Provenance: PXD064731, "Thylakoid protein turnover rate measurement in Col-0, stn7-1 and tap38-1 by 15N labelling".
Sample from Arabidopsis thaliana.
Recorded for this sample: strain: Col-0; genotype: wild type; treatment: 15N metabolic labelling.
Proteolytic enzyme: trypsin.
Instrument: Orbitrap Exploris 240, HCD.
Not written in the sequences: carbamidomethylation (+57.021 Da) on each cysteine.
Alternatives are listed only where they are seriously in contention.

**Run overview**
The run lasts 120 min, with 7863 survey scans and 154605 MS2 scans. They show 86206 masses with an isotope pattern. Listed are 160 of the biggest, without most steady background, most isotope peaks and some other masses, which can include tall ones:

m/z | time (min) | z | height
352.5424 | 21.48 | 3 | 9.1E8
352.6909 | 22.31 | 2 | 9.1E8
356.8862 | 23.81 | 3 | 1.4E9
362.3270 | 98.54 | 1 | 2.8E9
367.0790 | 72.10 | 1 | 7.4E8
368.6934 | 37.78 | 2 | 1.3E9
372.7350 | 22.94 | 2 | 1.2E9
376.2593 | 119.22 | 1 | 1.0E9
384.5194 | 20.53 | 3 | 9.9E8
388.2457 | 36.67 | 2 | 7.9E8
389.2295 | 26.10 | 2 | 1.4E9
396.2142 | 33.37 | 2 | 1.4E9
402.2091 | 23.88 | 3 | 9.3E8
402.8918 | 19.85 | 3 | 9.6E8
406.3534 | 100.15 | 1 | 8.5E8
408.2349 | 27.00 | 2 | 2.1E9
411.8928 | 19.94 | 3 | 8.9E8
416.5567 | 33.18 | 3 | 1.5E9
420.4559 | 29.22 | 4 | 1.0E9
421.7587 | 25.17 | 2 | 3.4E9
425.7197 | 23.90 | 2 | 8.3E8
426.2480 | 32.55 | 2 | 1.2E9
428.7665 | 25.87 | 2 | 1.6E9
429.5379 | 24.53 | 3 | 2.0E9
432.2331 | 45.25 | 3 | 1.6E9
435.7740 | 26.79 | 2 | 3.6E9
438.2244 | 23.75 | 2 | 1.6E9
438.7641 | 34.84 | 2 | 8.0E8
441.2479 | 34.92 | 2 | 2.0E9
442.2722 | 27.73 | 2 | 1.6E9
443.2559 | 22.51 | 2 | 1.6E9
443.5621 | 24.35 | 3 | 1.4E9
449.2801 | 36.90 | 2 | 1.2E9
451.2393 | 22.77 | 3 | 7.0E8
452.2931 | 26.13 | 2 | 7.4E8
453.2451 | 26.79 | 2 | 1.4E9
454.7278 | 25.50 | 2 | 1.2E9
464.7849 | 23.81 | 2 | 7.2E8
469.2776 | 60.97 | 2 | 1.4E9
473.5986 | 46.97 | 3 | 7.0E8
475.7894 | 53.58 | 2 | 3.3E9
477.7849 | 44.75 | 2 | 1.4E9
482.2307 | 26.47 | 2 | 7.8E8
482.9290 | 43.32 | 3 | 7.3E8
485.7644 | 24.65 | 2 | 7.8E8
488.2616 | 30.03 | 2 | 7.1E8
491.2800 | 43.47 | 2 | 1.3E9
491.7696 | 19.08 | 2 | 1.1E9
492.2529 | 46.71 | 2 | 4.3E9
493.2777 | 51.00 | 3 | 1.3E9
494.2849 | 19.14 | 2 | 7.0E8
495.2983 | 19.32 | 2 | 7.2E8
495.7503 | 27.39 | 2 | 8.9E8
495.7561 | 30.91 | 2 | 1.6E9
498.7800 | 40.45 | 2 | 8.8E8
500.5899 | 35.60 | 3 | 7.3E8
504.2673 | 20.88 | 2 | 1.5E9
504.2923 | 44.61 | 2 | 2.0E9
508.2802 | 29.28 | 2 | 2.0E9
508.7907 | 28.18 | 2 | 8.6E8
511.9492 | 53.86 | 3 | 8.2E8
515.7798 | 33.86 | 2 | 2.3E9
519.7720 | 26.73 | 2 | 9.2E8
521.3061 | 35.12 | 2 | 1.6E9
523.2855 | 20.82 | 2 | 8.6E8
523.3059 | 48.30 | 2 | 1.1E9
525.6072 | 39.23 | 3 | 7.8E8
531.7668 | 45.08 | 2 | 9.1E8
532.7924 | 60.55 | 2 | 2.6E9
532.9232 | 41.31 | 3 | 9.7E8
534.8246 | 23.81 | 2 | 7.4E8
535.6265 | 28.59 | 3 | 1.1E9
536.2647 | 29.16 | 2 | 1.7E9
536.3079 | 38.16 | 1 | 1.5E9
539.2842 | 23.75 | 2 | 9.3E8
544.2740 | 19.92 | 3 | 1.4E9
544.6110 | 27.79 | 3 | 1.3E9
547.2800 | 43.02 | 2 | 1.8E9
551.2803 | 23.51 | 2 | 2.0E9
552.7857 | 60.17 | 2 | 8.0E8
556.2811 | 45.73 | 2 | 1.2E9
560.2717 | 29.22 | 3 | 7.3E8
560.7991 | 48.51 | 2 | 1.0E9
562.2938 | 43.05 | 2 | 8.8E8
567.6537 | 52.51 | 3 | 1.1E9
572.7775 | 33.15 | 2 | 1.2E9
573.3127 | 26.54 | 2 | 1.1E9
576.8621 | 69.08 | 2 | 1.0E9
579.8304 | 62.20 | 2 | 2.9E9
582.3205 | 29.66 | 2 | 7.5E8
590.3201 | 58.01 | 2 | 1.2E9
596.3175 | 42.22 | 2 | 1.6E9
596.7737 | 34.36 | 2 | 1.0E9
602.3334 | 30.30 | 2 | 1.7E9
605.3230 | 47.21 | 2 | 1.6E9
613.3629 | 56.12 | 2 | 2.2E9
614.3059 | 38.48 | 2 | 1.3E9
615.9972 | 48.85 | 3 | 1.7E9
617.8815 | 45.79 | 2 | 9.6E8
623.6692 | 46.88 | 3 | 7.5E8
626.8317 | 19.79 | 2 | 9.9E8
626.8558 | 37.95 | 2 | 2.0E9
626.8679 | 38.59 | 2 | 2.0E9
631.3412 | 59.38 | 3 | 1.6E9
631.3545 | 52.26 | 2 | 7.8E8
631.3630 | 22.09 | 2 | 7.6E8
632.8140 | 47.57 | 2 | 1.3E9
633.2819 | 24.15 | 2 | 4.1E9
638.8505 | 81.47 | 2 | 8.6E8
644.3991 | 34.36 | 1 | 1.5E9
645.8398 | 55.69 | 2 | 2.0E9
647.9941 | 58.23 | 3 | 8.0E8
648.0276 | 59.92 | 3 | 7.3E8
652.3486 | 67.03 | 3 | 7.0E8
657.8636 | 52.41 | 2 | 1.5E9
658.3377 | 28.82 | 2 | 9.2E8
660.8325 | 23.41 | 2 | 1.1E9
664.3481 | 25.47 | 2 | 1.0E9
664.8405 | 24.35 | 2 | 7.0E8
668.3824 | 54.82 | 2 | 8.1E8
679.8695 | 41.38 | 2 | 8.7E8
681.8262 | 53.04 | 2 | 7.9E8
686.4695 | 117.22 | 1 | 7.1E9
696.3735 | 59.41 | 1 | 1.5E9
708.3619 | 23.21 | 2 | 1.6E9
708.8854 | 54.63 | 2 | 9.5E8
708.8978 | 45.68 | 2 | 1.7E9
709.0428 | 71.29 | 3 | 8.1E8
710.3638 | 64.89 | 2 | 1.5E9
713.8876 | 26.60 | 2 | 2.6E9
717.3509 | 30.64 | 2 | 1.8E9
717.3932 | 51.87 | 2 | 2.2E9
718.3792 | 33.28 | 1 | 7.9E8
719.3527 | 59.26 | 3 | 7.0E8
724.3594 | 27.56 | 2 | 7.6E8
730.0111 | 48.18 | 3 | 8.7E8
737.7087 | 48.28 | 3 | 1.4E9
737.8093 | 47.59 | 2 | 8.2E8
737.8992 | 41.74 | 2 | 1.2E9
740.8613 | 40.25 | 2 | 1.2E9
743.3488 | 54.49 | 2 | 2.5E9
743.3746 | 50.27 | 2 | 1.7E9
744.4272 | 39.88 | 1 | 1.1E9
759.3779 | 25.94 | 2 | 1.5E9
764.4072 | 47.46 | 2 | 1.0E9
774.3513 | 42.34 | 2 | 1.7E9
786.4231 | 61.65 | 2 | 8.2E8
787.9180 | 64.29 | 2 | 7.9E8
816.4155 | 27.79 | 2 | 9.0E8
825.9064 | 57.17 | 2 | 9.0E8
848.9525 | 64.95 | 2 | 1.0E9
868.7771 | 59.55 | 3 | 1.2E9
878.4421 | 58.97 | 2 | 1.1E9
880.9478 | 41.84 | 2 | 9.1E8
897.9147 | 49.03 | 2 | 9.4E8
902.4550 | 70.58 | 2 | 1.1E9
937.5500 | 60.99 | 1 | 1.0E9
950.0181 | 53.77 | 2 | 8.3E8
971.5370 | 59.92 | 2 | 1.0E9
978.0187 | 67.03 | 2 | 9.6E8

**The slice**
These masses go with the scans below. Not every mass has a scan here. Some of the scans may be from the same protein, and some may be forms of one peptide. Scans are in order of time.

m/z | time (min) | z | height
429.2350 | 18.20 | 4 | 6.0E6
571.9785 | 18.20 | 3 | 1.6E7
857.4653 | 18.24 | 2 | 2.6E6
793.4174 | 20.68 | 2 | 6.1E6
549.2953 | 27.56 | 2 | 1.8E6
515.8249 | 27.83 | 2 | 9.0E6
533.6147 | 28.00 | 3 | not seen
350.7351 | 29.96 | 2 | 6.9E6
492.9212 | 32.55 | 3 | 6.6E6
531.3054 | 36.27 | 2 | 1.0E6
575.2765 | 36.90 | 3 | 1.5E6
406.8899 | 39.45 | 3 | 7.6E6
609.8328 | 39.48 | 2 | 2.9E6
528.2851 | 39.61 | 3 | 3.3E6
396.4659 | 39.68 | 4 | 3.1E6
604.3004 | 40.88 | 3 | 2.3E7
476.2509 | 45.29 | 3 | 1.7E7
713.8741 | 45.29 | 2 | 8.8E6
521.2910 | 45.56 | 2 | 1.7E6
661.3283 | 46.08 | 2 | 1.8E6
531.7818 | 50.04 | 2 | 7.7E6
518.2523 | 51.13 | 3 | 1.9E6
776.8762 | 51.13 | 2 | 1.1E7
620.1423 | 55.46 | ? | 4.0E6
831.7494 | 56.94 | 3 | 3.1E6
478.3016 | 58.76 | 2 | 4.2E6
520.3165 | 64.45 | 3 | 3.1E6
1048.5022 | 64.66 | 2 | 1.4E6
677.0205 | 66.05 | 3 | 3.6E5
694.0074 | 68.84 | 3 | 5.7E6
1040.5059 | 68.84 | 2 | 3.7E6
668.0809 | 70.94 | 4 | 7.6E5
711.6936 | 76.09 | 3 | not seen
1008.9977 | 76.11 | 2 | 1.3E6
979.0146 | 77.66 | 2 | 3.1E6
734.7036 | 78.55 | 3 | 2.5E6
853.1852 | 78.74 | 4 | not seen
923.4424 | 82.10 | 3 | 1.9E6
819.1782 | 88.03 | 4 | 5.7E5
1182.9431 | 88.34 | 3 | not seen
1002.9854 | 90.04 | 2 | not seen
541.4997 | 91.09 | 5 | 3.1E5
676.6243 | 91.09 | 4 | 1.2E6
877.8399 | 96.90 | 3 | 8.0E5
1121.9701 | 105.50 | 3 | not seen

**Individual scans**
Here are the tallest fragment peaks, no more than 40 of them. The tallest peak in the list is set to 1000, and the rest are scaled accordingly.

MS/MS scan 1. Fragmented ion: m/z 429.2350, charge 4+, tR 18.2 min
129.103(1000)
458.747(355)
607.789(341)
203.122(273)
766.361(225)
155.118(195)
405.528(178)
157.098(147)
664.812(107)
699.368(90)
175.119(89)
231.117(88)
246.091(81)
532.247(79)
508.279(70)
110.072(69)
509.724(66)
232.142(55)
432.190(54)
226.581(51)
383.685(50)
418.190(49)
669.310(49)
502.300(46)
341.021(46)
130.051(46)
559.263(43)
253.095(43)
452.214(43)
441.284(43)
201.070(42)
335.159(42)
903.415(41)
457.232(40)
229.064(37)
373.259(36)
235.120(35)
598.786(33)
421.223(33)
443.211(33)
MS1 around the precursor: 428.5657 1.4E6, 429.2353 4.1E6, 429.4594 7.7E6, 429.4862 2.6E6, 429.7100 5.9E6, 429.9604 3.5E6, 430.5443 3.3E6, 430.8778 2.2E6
Sequence: KLQAEEVGGGDKEVVR
Confidence in the match: 90%
Explained peaks: {"175.12": "y1+", "373.26": "y3+", "502.30": "y4+", "458.75": "y9++", "508.28": "y10++", "441.28": "b4+", "699.37": "b6+"}

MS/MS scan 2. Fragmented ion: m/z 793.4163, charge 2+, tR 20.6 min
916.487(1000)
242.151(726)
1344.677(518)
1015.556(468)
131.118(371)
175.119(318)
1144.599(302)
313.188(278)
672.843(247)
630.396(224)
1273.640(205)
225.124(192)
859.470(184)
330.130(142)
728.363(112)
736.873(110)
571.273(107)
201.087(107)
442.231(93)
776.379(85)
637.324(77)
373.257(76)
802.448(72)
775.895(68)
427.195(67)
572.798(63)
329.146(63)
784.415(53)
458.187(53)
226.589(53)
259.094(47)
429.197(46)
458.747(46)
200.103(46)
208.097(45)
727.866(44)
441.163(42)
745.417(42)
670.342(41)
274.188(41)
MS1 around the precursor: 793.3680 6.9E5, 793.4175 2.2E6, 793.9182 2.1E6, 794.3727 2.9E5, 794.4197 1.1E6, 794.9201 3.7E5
Against scan 1, the neutral mass is about 128.09 Da lighter. Recurring here: that scan's y1+, y3+ and y9++. Shifted by that mass: that scan's b4+ to 313.19 (b3+ here), b6+ to 571.27 (b5+ here).
Sequence: LQAEEVGGGDKEVVR
Confidence in the match: 99%
Explained peaks: {"175.12": "y1+", "274.19": "y2+", "373.26": "y3+", "630.40": "y5+", "745.42": "y6+", "802.45": "y7+", "859.47": "y8+", "916.49": "y9+", "458.75": "y9++", "1015.56": "y10+", "1144.60": "y11+", "572.80": "y11++", "1273.64": "y12+", "637.32": "y12++", "1344.68": "y13+", "672.84": "y13++", "736.87": "y14++", "242.15": "b2+", "313.19": "b3+", "442.23": "b4+", "571.27": "b5+", "670.34": "b6+", "727.87": "y14-H2O++", "728.36": "y14-NH3++", "225.12": "b2-NH3+", "784.42": "precursor-H2O++", "200.10": "int QA", "201.09": "int AE", "259.09": "int EE", "329.15": "int QAE", "330.13": "int AEE", "429.20": "int AEEV", "458.19": "int QAEE"}

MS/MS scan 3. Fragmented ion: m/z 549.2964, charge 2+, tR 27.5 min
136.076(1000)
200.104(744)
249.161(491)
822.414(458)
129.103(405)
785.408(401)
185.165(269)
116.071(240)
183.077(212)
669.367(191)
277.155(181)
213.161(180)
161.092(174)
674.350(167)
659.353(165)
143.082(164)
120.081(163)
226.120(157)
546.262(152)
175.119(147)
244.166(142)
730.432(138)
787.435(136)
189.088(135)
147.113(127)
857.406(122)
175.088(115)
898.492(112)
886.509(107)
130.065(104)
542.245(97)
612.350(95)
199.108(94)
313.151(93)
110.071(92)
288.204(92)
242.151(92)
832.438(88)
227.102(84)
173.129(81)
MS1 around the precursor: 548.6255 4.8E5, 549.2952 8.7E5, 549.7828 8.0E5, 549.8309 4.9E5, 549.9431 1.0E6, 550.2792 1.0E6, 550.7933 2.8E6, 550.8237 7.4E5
Sequence: AQLPSEN(deam)LPK
Confidence in the match: 70%
Explained peaks: {"147.11": "y1+", "244.17": "y2+", "785.41": "y7+", "898.49": "y8+", "200.10": "b2+", "129.10": "y1-H2O+", "183.08": "b2-NH3+", "542.25": "int PSEN(deam)L"}

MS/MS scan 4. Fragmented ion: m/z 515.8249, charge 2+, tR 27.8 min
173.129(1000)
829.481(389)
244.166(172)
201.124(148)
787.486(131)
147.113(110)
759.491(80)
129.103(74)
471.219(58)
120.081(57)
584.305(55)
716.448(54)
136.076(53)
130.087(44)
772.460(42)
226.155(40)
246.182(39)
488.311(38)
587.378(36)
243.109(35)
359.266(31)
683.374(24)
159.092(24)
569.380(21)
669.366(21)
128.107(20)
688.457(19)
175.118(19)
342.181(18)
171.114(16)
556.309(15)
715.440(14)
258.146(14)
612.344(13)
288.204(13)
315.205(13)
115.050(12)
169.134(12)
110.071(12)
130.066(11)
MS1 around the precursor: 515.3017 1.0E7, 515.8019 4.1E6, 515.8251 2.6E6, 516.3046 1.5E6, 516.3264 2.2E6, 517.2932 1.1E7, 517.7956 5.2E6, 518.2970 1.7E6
Sequence: RVILSFAPK
Confidence in the match: 99%
Explained peaks: {"147.11": "y1+", "244.17": "y2+", "315.21": "y3+", "569.38": "b5+", "716.45": "b6+", "787.49": "b7+", "129.10": "y1-H2O+", "130.09": "y1-NH3+", "226.16": "y2-H2O+", "688.46": "a6+", "759.49": "a7+", "120.08": "immonium F"}

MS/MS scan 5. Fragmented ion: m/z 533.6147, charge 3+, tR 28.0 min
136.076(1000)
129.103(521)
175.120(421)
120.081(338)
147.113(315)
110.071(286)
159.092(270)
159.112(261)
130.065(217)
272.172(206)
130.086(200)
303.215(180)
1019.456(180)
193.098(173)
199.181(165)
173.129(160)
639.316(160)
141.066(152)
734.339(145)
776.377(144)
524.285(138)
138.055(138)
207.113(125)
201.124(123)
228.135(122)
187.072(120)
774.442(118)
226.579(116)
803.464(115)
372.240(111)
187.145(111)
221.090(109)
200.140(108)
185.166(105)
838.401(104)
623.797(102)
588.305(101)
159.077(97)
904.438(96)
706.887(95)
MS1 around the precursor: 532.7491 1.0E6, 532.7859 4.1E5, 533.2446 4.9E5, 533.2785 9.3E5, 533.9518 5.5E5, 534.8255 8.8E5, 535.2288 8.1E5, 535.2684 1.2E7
Sequence: ADGM(ox)IAHLASLAEKR
Confidence in the match: 90%
Explained peaks: {"175.12": "y1+", "303.22": "y2+", "774.44": "y7+", "706.89": "y13++", "187.07": "b2+", "159.08": "a2+", "110.07": "immonium H"}

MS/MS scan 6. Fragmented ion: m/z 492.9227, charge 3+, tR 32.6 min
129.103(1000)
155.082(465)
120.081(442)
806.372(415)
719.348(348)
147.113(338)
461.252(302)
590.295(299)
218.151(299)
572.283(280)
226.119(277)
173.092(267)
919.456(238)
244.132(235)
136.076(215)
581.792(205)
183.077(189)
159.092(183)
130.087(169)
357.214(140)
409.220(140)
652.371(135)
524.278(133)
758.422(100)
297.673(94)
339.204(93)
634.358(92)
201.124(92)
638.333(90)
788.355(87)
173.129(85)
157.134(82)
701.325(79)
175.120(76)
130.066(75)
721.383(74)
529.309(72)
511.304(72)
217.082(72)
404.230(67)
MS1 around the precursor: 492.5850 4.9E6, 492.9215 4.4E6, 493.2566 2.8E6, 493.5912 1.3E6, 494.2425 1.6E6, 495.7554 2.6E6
Sequence: RGLTTTQFYFSR
Confidence in the match: 90%
Explained peaks: {"175.12": "y1+", "409.22": "y3+", "572.28": "y4+", "719.35": "y5+", "529.31": "b5+", "758.42": "b7+", "511.30": "b5-H2O+", "120.08": "immonium F", "136.08": "immonium Y"}
Probable second peptide in the scan: EALDKLSEEGWAK, charge 3, m/z 492.58; its peaks: y1+ 147.11, y2+ 218.15, y3+ 404.23, y4+ 461.25, y5+ 590.30, y7+ 806.37, y8+ 919.46

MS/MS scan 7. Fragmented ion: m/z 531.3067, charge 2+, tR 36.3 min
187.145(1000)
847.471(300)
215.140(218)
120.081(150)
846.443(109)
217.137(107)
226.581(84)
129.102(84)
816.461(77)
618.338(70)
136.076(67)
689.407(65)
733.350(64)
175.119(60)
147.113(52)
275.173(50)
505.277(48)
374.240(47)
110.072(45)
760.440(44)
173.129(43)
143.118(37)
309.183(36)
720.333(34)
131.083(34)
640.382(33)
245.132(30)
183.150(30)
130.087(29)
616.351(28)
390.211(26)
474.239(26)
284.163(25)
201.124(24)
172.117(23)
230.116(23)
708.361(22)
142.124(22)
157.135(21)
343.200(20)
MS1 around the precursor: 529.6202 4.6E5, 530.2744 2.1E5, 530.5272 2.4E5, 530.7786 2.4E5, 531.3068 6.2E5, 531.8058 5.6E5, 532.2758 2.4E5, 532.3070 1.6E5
Sequence: TLSAALMVGAK
Confidence in the match: 99%
Explained peaks: {"147.11": "y1+", "275.17": "y3+", "374.24": "y4+", "505.28": "y5+", "689.41": "y7+", "760.44": "y8+", "847.47": "y9+", "215.14": "b2+", "129.10": "y1-H2O+", "130.09": "y1-NH3+", "201.12": "y2-NH3+", "284.16": "b3-H2O+", "187.15": "a2+", "217.14": "int LM-CO", "230.12": "int SAA", "245.13": "int LM", "343.20": "int LSAA"}

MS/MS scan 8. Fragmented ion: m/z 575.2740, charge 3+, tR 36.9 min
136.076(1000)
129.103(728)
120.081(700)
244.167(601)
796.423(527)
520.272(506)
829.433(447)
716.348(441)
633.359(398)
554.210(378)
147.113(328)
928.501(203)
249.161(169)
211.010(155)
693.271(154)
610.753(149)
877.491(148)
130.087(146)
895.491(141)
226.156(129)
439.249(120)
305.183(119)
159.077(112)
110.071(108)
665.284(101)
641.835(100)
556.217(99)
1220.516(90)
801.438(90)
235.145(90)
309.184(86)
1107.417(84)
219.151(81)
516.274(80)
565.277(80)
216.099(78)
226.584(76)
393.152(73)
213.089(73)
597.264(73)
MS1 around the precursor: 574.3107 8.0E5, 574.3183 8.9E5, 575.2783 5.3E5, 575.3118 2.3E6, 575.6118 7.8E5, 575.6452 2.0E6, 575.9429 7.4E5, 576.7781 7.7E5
Sequence: (pyro)-QGSHYHPDSDLFLPK
Confidence in the match: 99%
Explained peaks: {"147.11": "y1+", "244.17": "y2+", "516.27": "y9++", "393.15": "b4+", "556.22": "b5+", "693.27": "b6+", "1107.42": "b10+", "554.21": "b10++", "610.75": "b11++", "129.10": "y1-H2O+", "130.09": "y1-NH3+", "226.16": "y2-H2O+", "665.28": "a6+", "213.09": "int PD", "110.07": "immonium H", "120.08": "immonium F", "136.08": "immonium Y"}
Probable second peptide in the scan: KLTDEEIVYISQSAK, charge 3, m/z 575.31; its peaks: y3+ 305.18, y5+ 520.27, y6+ 633.36, b6+ 716.35, y7+ 796.42, b7+ 829.43, y8+ 895.49, b8+ 928.50

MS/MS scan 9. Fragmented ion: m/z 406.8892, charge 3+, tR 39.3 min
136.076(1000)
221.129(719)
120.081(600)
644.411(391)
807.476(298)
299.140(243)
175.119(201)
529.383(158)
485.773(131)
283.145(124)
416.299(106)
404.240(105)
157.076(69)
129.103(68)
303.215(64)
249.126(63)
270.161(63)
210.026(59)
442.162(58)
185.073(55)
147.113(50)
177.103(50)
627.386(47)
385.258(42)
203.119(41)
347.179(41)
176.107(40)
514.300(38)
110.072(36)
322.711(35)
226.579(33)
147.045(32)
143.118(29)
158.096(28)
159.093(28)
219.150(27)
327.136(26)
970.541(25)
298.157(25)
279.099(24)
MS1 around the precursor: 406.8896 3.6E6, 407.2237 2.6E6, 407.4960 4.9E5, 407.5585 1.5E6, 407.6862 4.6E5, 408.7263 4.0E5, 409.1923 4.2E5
Sequence: TFYYDILKR
Confidence in the match: 99%
Explained peaks: {"175.12": "y1+", "303.22": "y2+", "416.30": "y3+", "529.38": "y4+", "644.41": "y5+", "322.71": "y5++", "807.48": "y6+", "404.24": "y6++", "970.54": "y7+", "485.77": "y7++", "249.13": "b2+", "627.39": "y5-NH3+", "221.13": "a2+", "279.10": "int YD", "299.14": "int YY-CO", "327.14": "int YY", "442.16": "int YYD", "120.08": "immonium F", "136.08": "immonium Y"}

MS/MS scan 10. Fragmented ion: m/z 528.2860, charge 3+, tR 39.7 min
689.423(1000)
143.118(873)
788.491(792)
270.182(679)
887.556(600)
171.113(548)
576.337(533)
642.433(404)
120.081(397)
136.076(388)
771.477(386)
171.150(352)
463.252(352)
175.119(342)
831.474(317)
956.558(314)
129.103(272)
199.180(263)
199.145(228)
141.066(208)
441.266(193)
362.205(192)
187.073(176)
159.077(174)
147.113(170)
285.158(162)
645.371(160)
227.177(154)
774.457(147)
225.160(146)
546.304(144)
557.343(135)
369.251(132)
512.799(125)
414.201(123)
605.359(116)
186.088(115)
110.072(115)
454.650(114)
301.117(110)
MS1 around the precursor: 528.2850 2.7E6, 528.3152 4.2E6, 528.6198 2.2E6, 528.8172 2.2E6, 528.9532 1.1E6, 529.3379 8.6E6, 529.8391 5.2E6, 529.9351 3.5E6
Against scan 5, the neutral mass is about 15.99 Da lighter. Shared peaks include that scan's b2+, y1+ and y7+.
Sequence: ADGMIAHLASLAEKR
Confidence in the match: 90%
Explained peaks: {"175.12": "y1+", "774.46": "y7+", "512.80": "y9++", "187.07": "b2+", "159.08": "a2+", "110.07": "immonium H"}
Probable second peptide in the scan: VGQEIGALLR, charge 2, m/z 528.31; its peaks: b3+ 285.16, b4+ 414.20, y6+ 642.43, y7+ 771.48, y9+ 956.56

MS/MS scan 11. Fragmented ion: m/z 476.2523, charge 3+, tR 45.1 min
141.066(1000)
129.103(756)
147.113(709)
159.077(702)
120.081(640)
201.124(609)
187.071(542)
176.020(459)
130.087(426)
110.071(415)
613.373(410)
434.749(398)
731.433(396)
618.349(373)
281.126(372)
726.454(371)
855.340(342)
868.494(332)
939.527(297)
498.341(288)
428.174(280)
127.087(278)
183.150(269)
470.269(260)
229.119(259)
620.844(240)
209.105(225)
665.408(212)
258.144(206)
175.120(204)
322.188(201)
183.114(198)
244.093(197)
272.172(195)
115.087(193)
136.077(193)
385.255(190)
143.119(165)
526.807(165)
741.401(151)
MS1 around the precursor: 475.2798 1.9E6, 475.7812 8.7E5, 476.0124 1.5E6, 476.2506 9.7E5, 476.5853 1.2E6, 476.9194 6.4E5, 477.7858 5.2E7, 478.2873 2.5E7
Relative to scan 10, the neutral mass is about 156.10 Da lighter. The peaks in common include scan 10's b2+. Moved by the same mass, divided by the ion's charge: scan 10's y7+ to 618.35 (y6+ here), y9++ to 434.75 (y8++ here).
Sequence: ADGMIAHLASLAEK
Confidence in the match: 99%
Explained peaks: {"147.11": "y1+", "618.35": "y6+", "731.43": "y7+", "868.49": "y8+", "434.75": "y8++", "939.53": "y9+", "470.27": "y9++", "526.81": "y10++", "620.84": "y12++", "187.07": "b2+", "244.09": "b3+", "129.10": "y1-H2O+", "130.09": "y1-NH3+", "258.14": "y2-H2O+", "159.08": "a2+", "183.11": "int SL-H2O", "201.12": "int SL", "209.11": "int AH", "322.19": "int IAH", "110.07": "immonium H"}

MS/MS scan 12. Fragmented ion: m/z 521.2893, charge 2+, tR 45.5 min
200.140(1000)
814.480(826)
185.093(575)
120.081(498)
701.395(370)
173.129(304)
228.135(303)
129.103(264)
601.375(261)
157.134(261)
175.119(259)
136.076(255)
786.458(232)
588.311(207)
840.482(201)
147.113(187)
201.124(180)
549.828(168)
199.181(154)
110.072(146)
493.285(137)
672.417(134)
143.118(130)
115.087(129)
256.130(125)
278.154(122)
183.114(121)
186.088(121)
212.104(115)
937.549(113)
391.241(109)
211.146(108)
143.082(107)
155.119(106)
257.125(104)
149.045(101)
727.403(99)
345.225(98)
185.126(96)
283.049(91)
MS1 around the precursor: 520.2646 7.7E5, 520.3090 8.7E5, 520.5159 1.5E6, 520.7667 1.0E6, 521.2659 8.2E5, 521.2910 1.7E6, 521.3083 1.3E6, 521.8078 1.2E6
Sequence: (ac)-AAANAPIIMK
Confidence in the match: 90%
Explained peaks: {"147.11": "y1+", "278.15": "y2+", "391.24": "y3+", "601.38": "y5+", "672.42": "y6+", "786.46": "y7+", "185.09": "b2+", "256.13": "b3+", "129.10": "y1-H2O+", "228.14": "a3+", "257.13": "int AAN"}

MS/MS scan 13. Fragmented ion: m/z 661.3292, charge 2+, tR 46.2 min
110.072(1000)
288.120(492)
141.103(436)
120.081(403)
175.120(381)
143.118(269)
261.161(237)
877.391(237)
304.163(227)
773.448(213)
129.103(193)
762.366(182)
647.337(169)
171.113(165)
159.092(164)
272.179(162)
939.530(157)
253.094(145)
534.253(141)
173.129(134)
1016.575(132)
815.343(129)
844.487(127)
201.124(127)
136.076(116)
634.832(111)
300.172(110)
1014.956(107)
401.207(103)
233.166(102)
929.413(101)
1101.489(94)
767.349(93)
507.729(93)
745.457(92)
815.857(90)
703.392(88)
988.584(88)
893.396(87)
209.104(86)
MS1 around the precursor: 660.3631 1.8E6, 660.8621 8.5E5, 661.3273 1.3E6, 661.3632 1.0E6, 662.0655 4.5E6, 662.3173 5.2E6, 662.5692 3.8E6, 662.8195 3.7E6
Sequence: no confident match

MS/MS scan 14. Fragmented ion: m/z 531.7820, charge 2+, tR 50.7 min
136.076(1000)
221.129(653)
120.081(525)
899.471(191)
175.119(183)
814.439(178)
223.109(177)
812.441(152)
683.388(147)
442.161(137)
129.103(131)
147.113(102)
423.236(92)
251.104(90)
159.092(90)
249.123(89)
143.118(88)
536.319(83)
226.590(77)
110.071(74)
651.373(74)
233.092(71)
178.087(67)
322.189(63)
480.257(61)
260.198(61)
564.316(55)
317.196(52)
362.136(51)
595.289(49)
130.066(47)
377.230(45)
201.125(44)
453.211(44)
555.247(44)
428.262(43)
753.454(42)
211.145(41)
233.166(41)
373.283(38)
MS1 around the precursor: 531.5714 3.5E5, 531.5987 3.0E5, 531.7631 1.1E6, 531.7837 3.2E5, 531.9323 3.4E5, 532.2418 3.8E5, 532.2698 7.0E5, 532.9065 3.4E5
Relative to scan 9, this peptide measures about 156.10 Da lighter. Shared peaks include that scan's b2+. Shifted by that mass: that scan's y2+ to 147.11 (y1+ here), y3+ to 260.20 (y2+ here), y4+ to 373.28 (y3+ here), y6+ to 651.37 (y5+ here), y7+ to 814.44 (y6+ here).
Sequence: TFYYDILK
Confidence in the match: 99%
Explained peaks: {"147.11": "y1+", "260.20": "y2+", "373.28": "y3+", "651.37": "y5+", "814.44": "y6+", "249.12": "b2+", "129.10": "y1-H2O+", "221.13": "a2+", "442.16": "int YYD", "555.25": "int YYDI", "120.08": "immonium F", "136.08": "immonium Y"}
Probable second peptide in the scan: YSEFLTFR, charge 2, m/z 531.76; its peaks: y1+ 175.12, b2+ 251.10, y2+ 322.19, y3+ 423.24, y4+ 536.32, y5+ 683.39, y7+ 899.47

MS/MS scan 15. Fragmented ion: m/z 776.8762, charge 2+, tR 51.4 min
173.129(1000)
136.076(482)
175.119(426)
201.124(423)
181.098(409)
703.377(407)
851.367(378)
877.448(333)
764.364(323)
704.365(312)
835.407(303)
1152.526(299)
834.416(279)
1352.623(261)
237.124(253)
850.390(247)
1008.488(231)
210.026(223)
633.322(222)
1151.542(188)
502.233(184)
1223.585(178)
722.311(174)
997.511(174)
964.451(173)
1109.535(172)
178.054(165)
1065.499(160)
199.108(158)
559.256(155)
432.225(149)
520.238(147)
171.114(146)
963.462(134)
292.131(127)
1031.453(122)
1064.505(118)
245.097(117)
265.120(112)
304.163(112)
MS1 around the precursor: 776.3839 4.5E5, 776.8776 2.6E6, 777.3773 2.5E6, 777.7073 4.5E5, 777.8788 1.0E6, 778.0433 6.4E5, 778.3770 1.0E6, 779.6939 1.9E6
Sequence: TVENTMLMLTEDR
Confidence in the match: 99%
Explained peaks: {"175.12": "y1+", "520.24": "y4+", "633.32": "y5+", "764.36": "y6+", "877.45": "y7+", "1008.49": "y8+", "1109.54": "y9+", "1223.59": "y10+", "1352.62": "y11+", "201.12": "b2+", "173.13": "a2+"}

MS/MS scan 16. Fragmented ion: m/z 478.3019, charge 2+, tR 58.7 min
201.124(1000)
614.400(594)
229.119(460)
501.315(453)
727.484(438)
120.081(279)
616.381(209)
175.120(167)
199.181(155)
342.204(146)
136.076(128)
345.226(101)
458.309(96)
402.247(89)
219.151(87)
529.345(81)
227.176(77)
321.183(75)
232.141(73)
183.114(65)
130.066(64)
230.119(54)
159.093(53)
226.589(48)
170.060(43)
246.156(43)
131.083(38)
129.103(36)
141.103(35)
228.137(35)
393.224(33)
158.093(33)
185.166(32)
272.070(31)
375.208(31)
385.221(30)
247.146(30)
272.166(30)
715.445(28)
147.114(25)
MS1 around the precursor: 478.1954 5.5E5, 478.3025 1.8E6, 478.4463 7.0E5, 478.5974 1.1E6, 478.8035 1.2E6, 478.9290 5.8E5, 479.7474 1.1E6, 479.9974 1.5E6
Sequence: DLLLVNLR
Confidence in the match: 85%
Explained peaks: {"175.12": "y1+", "402.25": "y3+", "501.32": "y4+", "614.40": "y5+", "727.48": "y6+", "229.12": "b2+", "342.20": "b3+", "158.09": "y1-NH3+", "385.22": "y3-NH3+", "201.12": "a2+", "199.18": "int LL-CO", "227.18": "int LL", "228.14": "int NL"}

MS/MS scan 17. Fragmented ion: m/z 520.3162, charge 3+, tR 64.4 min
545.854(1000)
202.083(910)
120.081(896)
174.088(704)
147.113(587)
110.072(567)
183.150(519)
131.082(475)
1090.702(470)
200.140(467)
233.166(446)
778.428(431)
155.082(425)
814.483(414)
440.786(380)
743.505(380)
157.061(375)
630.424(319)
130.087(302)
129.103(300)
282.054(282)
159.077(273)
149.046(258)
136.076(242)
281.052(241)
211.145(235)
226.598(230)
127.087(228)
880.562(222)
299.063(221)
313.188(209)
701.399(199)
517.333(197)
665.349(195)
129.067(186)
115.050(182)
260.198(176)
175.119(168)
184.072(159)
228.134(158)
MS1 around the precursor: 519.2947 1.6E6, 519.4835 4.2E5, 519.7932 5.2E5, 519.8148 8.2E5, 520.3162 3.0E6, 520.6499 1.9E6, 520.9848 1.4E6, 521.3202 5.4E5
Sequence: NSGPLPLHLLGSLIK
Confidence in the match: 99%
Explained peaks: {"147.11": "y1+", "260.20": "y2+", "517.33": "y5+", "630.42": "y6+", "743.51": "y7+", "880.56": "y8+", "440.79": "y8++", "1090.70": "y10+", "545.85": "y10++", "202.08": "b2+", "129.10": "y1-H2O+", "130.09": "y1-NH3+", "184.07": "b2-H2O+", "174.09": "a2+", "127.09": "int GP-CO", "155.08": "int GP", "183.15": "int PL-CO", "211.15": "int PL", "110.07": "immonium H"}

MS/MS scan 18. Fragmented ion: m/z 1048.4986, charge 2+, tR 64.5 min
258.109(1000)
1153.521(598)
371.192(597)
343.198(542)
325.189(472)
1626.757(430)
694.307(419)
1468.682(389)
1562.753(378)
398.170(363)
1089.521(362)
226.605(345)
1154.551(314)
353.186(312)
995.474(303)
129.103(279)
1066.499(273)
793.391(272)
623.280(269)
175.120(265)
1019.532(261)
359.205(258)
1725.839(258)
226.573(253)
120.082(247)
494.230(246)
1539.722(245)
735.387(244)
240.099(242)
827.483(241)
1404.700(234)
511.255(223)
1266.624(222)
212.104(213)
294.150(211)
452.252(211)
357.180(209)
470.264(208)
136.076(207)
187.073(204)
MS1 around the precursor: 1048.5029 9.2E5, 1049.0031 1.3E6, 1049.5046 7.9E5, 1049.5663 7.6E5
Sequence: EGAIVSASDISAAMVAEAEM(ox)K
Confidence in the match: 99%
Explained peaks: {"294.15": "y2+", "494.23": "y4+", "623.28": "y5+", "694.31": "y6+", "793.39": "y7+", "995.47": "y9+", "1066.50": "y10+", "1153.52": "y11+", "1266.62": "y12+", "1468.68": "y14+", "1539.72": "y15+", "1626.76": "y16+", "1725.84": "y17+", "187.07": "b2+", "258.11": "b3+", "371.19": "b4+", "470.26": "b5+", "129.10": "y1-H2O+", "1562.75": "y16-CH4SO+", "240.10": "b3-H2O+", "353.19": "b4-H2O+", "452.25": "b5-H2O+", "1154.55": "b13-H2O+", "343.20": "a4+"}

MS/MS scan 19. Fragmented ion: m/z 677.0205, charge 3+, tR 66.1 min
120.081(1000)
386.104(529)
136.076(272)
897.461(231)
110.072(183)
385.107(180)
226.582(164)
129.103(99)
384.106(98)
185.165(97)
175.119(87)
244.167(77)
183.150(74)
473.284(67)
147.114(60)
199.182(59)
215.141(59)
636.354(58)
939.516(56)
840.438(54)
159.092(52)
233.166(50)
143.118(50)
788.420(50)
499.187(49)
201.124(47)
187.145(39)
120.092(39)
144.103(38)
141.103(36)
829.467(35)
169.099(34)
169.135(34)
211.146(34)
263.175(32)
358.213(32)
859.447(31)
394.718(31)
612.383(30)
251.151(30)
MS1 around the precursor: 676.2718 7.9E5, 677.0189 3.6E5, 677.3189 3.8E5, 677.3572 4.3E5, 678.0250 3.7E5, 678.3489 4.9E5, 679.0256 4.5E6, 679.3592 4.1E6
Sequence: PIFLTSEASSVGGFYAINR
Confidence in the match: 99%
Explained peaks: {"175.12": "y1+", "473.28": "y4+", "636.35": "y5+", "840.44": "y7+", "897.46": "y8+", "211.15": "b2+", "358.21": "b3+", "788.42": "b7+", "183.15": "a2+", "187.15": "int LT-CO", "215.14": "int LT", "120.08": "immonium F", "136.08": "immonium Y"}

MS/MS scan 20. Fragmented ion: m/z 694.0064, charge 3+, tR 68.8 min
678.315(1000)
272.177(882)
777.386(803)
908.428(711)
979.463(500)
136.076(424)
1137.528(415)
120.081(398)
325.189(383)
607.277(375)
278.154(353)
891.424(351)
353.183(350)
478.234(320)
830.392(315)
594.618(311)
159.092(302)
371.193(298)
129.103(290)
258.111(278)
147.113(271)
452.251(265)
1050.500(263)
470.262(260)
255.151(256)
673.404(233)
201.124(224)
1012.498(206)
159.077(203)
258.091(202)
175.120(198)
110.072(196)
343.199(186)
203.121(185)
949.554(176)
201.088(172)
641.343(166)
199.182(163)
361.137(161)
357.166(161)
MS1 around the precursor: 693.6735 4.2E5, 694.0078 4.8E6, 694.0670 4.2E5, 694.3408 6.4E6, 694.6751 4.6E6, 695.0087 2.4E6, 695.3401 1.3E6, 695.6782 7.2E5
Against scan 18, this peptide measures about 15.99 Da lighter. Shared peaks include that scan's b3+, b4+ and b5+. Shifted by that mass: scan 18's y4+ to 478.23, y6+ to 678.32, y10+ to 1050.50, y11+ to 1137.53.
Sequence: EGAIVSASDISAAMVAEAEMK
Confidence in the match: 99%
Explained peaks: {"147.11": "y1+", "278.15": "y2+", "478.23": "y4+", "607.28": "y5+", "678.32": "y6+", "777.39": "y7+", "908.43": "y8+", "979.46": "y9+", "1050.50": "y10+", "1137.53": "y11+", "258.11": "b3+", "371.19": "b4+", "470.26": "b5+", "830.39": "b9+", "129.10": "y1-H2O+", "353.18": "b4-H2O+", "452.25": "b5-H2O+", "1012.50": "b11-H2O+", "159.08": "a2+", "343.20": "a4+", "201.09": "int AE", "201.12": "int IS", "361.14": "int SASD"}

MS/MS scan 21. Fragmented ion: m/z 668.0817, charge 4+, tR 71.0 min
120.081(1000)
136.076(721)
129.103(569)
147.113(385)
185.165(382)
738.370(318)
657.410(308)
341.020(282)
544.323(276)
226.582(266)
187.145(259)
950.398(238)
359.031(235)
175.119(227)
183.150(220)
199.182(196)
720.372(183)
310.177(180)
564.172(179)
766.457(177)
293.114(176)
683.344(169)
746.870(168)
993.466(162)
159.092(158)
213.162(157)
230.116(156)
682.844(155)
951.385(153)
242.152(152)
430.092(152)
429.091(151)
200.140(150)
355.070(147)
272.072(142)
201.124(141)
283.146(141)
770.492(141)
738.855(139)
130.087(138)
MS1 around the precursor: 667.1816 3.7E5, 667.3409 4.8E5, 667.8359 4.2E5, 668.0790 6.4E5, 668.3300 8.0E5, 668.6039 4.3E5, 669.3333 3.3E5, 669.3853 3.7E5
Sequence: KFGGSDNDELLQSFTSLFKDEYK at M+1
Confidence in the match: 55%
Explained peaks: {"147.11": "y1+", "310.18": "y2+", "682.84": "y11++", "746.87": "y12++", "950.40": "b9+", "129.10": "y1-H2O+", "130.09": "y1-NH3+", "738.37": "y12-NH3++", "120.08": "immonium F", "136.08": "immonium Y", "683.34": "y11++ 13C"}

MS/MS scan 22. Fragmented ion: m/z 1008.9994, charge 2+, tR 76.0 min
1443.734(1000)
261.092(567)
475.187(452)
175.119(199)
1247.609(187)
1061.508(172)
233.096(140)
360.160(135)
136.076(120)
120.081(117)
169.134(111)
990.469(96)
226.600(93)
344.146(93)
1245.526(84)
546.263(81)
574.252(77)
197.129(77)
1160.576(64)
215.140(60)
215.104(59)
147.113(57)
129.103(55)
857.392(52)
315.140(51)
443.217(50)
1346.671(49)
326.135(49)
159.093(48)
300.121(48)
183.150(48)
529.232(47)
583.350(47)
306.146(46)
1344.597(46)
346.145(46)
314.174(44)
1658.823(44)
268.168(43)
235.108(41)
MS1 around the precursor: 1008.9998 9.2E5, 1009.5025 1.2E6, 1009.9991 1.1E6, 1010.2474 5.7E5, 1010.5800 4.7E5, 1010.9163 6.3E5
Sequence: MEVDVPVSVAYNFYLDR
Confidence in the match: 99%
Explained peaks: {"175.12": "y1+", "990.47": "y7+", "1061.51": "y8+", "1160.58": "y9+", "1247.61": "y10+", "1346.67": "y11+", "1443.73": "y12+", "261.09": "b2+", "360.16": "b3+", "475.19": "b4+", "574.25": "b5+", "233.10": "a2+", "546.26": "a5+", "169.13": "int VP-CO", "197.13": "int VP", "215.10": "int VD", "235.11": "int AY", "314.17": "int VDV", "326.14": "int EVD-H2O", "344.15": "int EVD", "443.22": "int EVDV", "120.08": "immonium F", "136.08": "immonium Y"}

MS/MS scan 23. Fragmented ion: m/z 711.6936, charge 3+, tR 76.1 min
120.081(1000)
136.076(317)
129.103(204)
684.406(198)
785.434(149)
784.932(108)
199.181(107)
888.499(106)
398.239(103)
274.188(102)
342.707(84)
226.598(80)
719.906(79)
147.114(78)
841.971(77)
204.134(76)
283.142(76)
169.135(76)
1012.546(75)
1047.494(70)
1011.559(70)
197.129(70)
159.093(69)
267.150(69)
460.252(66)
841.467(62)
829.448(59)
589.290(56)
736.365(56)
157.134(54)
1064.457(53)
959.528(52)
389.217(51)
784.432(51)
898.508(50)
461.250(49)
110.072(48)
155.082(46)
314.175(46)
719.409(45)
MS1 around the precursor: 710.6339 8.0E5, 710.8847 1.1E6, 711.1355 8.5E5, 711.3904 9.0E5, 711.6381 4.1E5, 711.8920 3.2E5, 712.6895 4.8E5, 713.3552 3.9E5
Sequence: KFGGSDNDELLQSFTSLFK
Confidence in the match: 60%
Explained peaks: {"147.11": "y1+", "204.13": "y3++", "829.45": "y7+", "129.10": "y1-H2O+", "120.08": "immonium F"}
Probable second peptide in the scan: GLEECMSTGVLAGFPVVDVR, charge 3, m/z 712.69; its peaks: y2+ 274.19, y3+ 389.22, y6+ 684.41, y8+ 888.50, y9+ 959.53

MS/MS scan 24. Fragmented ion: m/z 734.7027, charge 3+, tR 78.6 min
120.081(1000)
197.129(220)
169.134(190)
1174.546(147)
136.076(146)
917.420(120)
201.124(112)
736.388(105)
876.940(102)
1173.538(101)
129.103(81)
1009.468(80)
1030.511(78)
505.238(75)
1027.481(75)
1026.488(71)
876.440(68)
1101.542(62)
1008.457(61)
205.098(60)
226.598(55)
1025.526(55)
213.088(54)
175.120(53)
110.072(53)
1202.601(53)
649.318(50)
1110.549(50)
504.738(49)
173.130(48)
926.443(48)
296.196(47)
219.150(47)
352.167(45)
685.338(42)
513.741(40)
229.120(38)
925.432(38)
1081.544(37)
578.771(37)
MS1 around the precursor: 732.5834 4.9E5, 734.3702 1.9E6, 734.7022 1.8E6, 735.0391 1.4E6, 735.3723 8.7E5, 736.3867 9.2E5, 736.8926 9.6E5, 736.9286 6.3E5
Sequence: FGFVPDLTHYLYTNN(deam)MLR
Confidence in the match: 20%
Alternatives: FGFVPDLTHYLYTN(deam)NMLR - 20%; FGFVPDLTHYLYTNNMLR at M+1 - 5%
Explained peaks (first sequence): {"175.12": "y1+", "205.10": "b2+", "352.17": "b3+", "1101.54": "precursor++", "110.07": "immonium H", "120.08": "immonium F", "136.08": "immonium Y"}

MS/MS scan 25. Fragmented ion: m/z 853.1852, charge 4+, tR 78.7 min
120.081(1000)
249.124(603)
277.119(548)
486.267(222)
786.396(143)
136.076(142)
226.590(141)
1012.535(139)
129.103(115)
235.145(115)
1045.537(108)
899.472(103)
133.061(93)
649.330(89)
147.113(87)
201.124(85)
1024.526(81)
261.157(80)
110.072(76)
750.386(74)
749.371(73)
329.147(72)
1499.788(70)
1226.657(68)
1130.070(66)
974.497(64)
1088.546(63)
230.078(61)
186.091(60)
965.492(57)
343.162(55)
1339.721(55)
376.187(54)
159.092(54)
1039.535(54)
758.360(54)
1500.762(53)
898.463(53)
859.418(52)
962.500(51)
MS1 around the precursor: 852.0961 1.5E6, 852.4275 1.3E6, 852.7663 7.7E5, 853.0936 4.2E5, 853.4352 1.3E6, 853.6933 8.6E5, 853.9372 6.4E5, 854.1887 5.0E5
Sequence: FEVNDLESLTGKYDTVVCLDVLIHYPQNK
Confidence in the match: 90%
Explained peaks: {"147.11": "y1+", "261.16": "y2+", "486.27": "y4+", "649.33": "y5+", "786.40": "y6+", "899.47": "y7+", "1226.66": "y10+", "1339.72": "y11+", "1499.79": "y12+", "750.39": "y12++", "277.12": "b2+", "376.19": "b3+", "1088.55": "b28+++", "129.10": "y1-H2O+", "249.12": "a2+", "201.12": "int SL", "230.08": "int ND", "329.15": "int VND", "343.16": "int EVN", "110.07": "immonium H", "120.08": "immonium F", "136.08": "immonium Y"}

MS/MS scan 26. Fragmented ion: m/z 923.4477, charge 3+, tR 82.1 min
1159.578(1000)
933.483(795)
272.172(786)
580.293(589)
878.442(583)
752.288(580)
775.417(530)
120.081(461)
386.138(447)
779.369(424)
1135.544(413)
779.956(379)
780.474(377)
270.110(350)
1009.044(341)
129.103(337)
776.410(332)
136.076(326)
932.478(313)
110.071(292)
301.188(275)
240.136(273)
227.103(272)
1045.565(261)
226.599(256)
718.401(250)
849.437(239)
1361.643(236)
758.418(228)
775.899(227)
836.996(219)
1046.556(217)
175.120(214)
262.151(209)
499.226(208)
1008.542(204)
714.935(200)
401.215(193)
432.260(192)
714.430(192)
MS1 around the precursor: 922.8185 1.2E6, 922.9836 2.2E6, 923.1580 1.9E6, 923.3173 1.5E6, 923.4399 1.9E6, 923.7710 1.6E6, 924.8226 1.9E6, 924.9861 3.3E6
Sequence: no reliable match

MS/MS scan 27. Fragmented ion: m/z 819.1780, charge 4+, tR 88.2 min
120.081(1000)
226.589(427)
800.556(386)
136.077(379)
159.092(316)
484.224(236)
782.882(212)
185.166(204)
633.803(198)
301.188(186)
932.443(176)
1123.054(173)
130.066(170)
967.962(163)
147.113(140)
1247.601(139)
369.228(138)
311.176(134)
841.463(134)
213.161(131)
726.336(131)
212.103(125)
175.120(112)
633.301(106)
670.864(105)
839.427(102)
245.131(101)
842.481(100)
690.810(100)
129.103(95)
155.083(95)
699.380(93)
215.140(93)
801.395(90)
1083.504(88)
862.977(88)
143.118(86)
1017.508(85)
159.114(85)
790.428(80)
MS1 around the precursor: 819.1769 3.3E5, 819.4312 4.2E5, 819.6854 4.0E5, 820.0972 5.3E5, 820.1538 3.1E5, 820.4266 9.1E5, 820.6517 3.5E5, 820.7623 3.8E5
Sequence: VLEINLVTFPNVADAILAN(deam)GMFSHYDRPR
Confidence in the match: 85%
Explained peaks: {"175.12": "y1+", "633.30": "y10++", "690.81": "y11++", "726.34": "y12++", "782.88": "y13++", "839.43": "y14++", "932.44": "y16++", "967.96": "y17++", "1017.51": "y18++", "1123.05": "y20++", "213.16": "b2+", "1247.60": "y10-H2O+", "185.17": "a2+", "212.10": "int PN", "245.13": "int FP", "311.18": "int PNV", "120.08": "immonium F", "136.08": "immonium Y"}

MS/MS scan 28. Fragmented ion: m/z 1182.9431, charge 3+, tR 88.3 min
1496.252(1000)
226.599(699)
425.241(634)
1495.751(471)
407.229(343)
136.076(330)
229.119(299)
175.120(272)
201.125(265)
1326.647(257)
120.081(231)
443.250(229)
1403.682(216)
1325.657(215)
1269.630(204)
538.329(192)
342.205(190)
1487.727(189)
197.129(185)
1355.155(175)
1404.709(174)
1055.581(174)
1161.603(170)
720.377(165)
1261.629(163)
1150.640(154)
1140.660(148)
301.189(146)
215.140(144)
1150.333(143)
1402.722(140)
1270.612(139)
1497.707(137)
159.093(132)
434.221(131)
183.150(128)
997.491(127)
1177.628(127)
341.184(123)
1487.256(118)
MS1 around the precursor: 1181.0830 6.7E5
Sequence: EVLTLPSVGIGQQFITFTNVTMESDKYICVR at M+1
Confidence in the match: 80%
Alternatives: EVLTLPSVGIGQQFITFTN(deam)VTMESDKYICVR - 5%
Explained peaks (first sequence): {"175.12": "y1+", "434.22": "y3+", "1325.66": "y22++", "1495.75": "y26++", "229.12": "b2+", "342.21": "b3+", "443.25": "b4+", "425.24": "b4-H2O+", "538.33": "b5-H2O+", "201.13": "a2+", "197.13": "int LT-H2O", "215.14": "int LT", "341.18": "int PSVG", "120.08": "immonium F", "136.08": "immonium Y", "1496.25": "y26++ 13C"}

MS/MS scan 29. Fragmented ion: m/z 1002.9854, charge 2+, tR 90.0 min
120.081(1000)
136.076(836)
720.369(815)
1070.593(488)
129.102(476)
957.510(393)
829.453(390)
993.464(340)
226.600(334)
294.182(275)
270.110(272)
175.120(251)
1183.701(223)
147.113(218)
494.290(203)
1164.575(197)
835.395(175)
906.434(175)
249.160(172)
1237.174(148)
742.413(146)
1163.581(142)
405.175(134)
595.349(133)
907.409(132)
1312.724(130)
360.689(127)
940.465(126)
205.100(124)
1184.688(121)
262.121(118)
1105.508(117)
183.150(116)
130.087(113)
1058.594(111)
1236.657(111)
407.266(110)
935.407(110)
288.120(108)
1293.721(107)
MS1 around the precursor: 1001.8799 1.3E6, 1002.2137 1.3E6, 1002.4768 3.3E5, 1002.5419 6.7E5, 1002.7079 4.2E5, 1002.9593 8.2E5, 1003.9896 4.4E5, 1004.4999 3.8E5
Sequence: FGGSDNDELLQSFTSLFK
Confidence in the match: 99%
Explained peaks: {"147.11": "y1+", "294.18": "y2+", "407.27": "y3+", "595.35": "y5+", "742.41": "y6+", "829.45": "y7+", "957.51": "y8+", "1070.59": "y9+", "1312.72": "y11+", "205.10": "b2+", "262.12": "b3+", "129.10": "y1-H2O+", "130.09": "y1-NH3+", "120.08": "immonium F"}

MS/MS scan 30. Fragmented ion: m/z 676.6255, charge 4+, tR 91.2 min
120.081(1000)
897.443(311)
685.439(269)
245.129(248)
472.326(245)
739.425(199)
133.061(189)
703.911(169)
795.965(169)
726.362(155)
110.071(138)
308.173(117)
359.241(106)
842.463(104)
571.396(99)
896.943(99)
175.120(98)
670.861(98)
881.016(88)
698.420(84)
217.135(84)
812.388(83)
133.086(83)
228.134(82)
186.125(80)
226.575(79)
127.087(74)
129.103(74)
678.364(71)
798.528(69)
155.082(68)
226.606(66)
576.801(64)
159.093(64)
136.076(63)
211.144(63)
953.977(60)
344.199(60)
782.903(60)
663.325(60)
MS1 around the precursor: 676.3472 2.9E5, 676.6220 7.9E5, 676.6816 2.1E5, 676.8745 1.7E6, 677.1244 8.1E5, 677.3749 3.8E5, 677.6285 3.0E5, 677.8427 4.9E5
Sequence: AVHFYLQEHPDIINDLLNVLALR
Confidence in the match: 90%
Explained peaks: {"175.12": "y1+", "359.24": "y3+", "472.33": "y4+", "571.40": "y5+", "685.44": "y6+", "798.53": "y7+", "308.17": "b3+", "896.94": "b15++", "228.13": "int IN", "110.07": "immonium H", "120.08": "immonium F", "136.08": "immonium Y"}

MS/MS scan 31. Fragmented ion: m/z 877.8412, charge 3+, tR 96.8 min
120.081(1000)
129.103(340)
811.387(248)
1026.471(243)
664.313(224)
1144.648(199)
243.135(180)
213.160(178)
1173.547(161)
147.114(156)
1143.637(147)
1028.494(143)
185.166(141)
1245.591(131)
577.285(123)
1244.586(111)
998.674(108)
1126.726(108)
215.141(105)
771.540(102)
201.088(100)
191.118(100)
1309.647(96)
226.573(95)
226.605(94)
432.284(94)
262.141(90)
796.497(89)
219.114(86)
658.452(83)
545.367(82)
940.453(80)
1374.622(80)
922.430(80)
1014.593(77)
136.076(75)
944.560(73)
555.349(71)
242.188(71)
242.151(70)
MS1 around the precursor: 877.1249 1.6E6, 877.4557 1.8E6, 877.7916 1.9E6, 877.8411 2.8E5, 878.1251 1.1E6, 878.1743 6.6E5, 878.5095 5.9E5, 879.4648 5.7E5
Sequence: IVLQNSAFSGNFNLQNLLILTAIK
Confidence in the match: 90%
Explained peaks: {"147.11": "y1+", "432.28": "y4+", "545.37": "y5+", "658.45": "y6+", "771.54": "y7+", "998.67": "y9+", "1126.73": "y10+", "213.16": "b2+", "129.10": "y1-H2O+", "555.35": "y10-NH3++", "185.17": "a2+", "120.08": "immonium F"}
Probable second peptide in the scan: LKLELAQFAELEAFSQFSSDLDK, charge 3, m/z 877.12; its peaks: b2+ 242.19, y2+ 262.14, y5+ 577.29, b7+ 796.50, y7+ 811.39, y10+ 1173.55, y11+ 1244.59

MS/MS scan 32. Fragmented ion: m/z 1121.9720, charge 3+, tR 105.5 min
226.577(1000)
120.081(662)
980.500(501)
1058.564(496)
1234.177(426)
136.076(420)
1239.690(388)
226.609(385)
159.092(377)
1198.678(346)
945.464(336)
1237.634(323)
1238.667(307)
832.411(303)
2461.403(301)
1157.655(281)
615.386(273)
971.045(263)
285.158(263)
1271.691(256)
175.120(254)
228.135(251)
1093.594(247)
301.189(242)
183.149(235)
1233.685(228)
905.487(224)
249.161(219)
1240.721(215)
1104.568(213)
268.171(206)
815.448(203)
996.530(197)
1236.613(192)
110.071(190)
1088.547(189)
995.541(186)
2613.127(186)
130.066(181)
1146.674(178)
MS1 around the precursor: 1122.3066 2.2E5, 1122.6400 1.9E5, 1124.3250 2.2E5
Sequence: GQVLLATVNEATIIPFISGQLNNLELAVNLAK
Confidence in the match: 60%
Explained peaks: {"615.39": "y6+", "1198.68": "y11+", "971.05": "y18++", "285.16": "b3+", "120.08": "immonium F"}

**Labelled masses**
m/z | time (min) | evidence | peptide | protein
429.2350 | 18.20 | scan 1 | KLQAEEVGGGDKEVVR | CHLM
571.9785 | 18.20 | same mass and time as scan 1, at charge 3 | KLQAEEVGGGDKEVVR | CHLM
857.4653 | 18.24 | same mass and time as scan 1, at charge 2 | KLQAEEVGGGDKEVVR | CHLM
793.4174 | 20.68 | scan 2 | LQAEEVGGGDKEVVR | CHLM
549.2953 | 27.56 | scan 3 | AQLPSEN(deam)LPK (uncertain) | CHLM, if the peptide is right
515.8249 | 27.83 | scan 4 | RVILSFAPK | CHLM
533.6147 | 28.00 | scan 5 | ADGM(ox)IAHLASLAEKR | CHLM
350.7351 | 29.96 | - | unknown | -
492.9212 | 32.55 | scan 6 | RGLTTTQFYFSR | CHLM
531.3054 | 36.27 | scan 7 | TLSAALMVGAK | TL17
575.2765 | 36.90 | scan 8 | (pyro)-QGSHYHPDSDLFLPK | FAD8
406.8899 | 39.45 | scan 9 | TFYYDILKR | CHLM
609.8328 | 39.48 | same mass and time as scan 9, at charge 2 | TFYYDILKR | CHLM
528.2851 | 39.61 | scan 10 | ADGMIAHLASLAEKR | CHLM
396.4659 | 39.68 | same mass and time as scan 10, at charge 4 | ADGMIAHLASLAEKR | CHLM
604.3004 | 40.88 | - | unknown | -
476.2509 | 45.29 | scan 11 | ADGMIAHLASLAEK | CHLM
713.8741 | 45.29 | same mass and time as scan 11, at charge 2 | ADGMIAHLASLAEK | CHLM
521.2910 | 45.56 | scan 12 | (ac)-AAANAPIIMK | CHC1
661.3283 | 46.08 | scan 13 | unknown | -
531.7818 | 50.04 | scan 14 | TFYYDILK | CHLM
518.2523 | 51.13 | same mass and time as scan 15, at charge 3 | TVENTMLMLTEDR | CHLM
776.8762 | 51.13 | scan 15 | TVENTMLMLTEDR | CHLM
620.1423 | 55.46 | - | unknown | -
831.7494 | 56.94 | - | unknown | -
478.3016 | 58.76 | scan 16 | DLLLVNLR | CHC1 (or a close relative)
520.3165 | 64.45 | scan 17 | NSGPLPLHLLGSLIK | FAD8
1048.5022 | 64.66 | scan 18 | EGAIVSASDISAAMVAEAEM(ox)K | CHLM
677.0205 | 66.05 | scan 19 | PIFLTSEASSVGGFYAINR | CHC1 (or a close relative)
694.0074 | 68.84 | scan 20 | EGAIVSASDISAAMVAEAEMK | CHLM
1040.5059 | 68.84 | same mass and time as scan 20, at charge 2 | EGAIVSASDISAAMVAEAEMK | CHLM
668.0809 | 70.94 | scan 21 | KFGGSDNDELLQSFTSLFKDEYK at M+1 (uncertain) | FAP1, if the peptide is right
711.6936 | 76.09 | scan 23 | KFGGSDNDELLQSFTSLFK (uncertain) | FAP1, if the peptide is right
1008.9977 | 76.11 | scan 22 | MEVDVPVSVAYNFYLDR | Polyketide cyclase/dehydrase and lipid transport superfamily protein (Q94K52)
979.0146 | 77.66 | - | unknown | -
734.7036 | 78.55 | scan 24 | FGFVPDLTHYLYTNN(deam)MLR (only a guess) | CHC1, if the peptide is right
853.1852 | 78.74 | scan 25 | FEVNDLESLTGKYDTVVCLDVLIHYPQNK | CHLM
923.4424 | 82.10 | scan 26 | unknown | -
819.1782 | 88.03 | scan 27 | VLEINLVTFPNVADAILAN(deam)GMFSHYDRPR | CHC1
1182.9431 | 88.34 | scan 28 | EVLTLPSVGIGQQFITFTNVTMESDKYICVR at M+1 (uncertain) | CHC1
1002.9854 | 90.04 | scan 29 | FGGSDNDELLQSFTSLFK | FAP1
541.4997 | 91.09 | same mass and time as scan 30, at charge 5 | AVHFYLQEHPDIINDLLNVLALR | CHC1 (or a close relative)
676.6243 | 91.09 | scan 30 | AVHFYLQEHPDIINDLLNVLALR | CHC1 (or a close relative)
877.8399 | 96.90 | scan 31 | IVLQNSAFSGNFNLQNLLILTAIK | CHC1 (or a close relative)
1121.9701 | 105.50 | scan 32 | GQVLLATVNEATIIPFISGQLNNLELAVNLAK (uncertain) | CHC1 (or a close relative), if the peptide is right

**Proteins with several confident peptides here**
- Scans 1, 2, 4, 5, 6, 9, 10, 11, 14, 15, 18, 20 and 25: 11 peptides of Magnesium protoporphyrin IX methyltransferase, chloroplastic (CHLM, Q9SW18). These scans cover residues 79-94, 129-141, 165-185, 198-258 and 294-305 of its 312 residues. Scan 3 may belong here too.
- Scans 8 and 17: 2 peptides of Temperature-sensitive sn-2 acyl-lipid omega-3 desaturase (ferredoxin), chloroplastic (FAD8, P48622). These scans cover residues 249-263 and 393-407 of its 435 residues.
- Scans 12, 16, 19, 27, 28, 30 and 31: 7 peptides of Clathrin heavy chain 1 (CHC1, Q0WNJ6). These scans cover residues 2-42, 315-333, 598-626, 683-690, 1025-1048 and 1421-1443 of its 1705 residues. 4 of the peptides could also come from a close relative. Scans 24 and 32 may belong here too.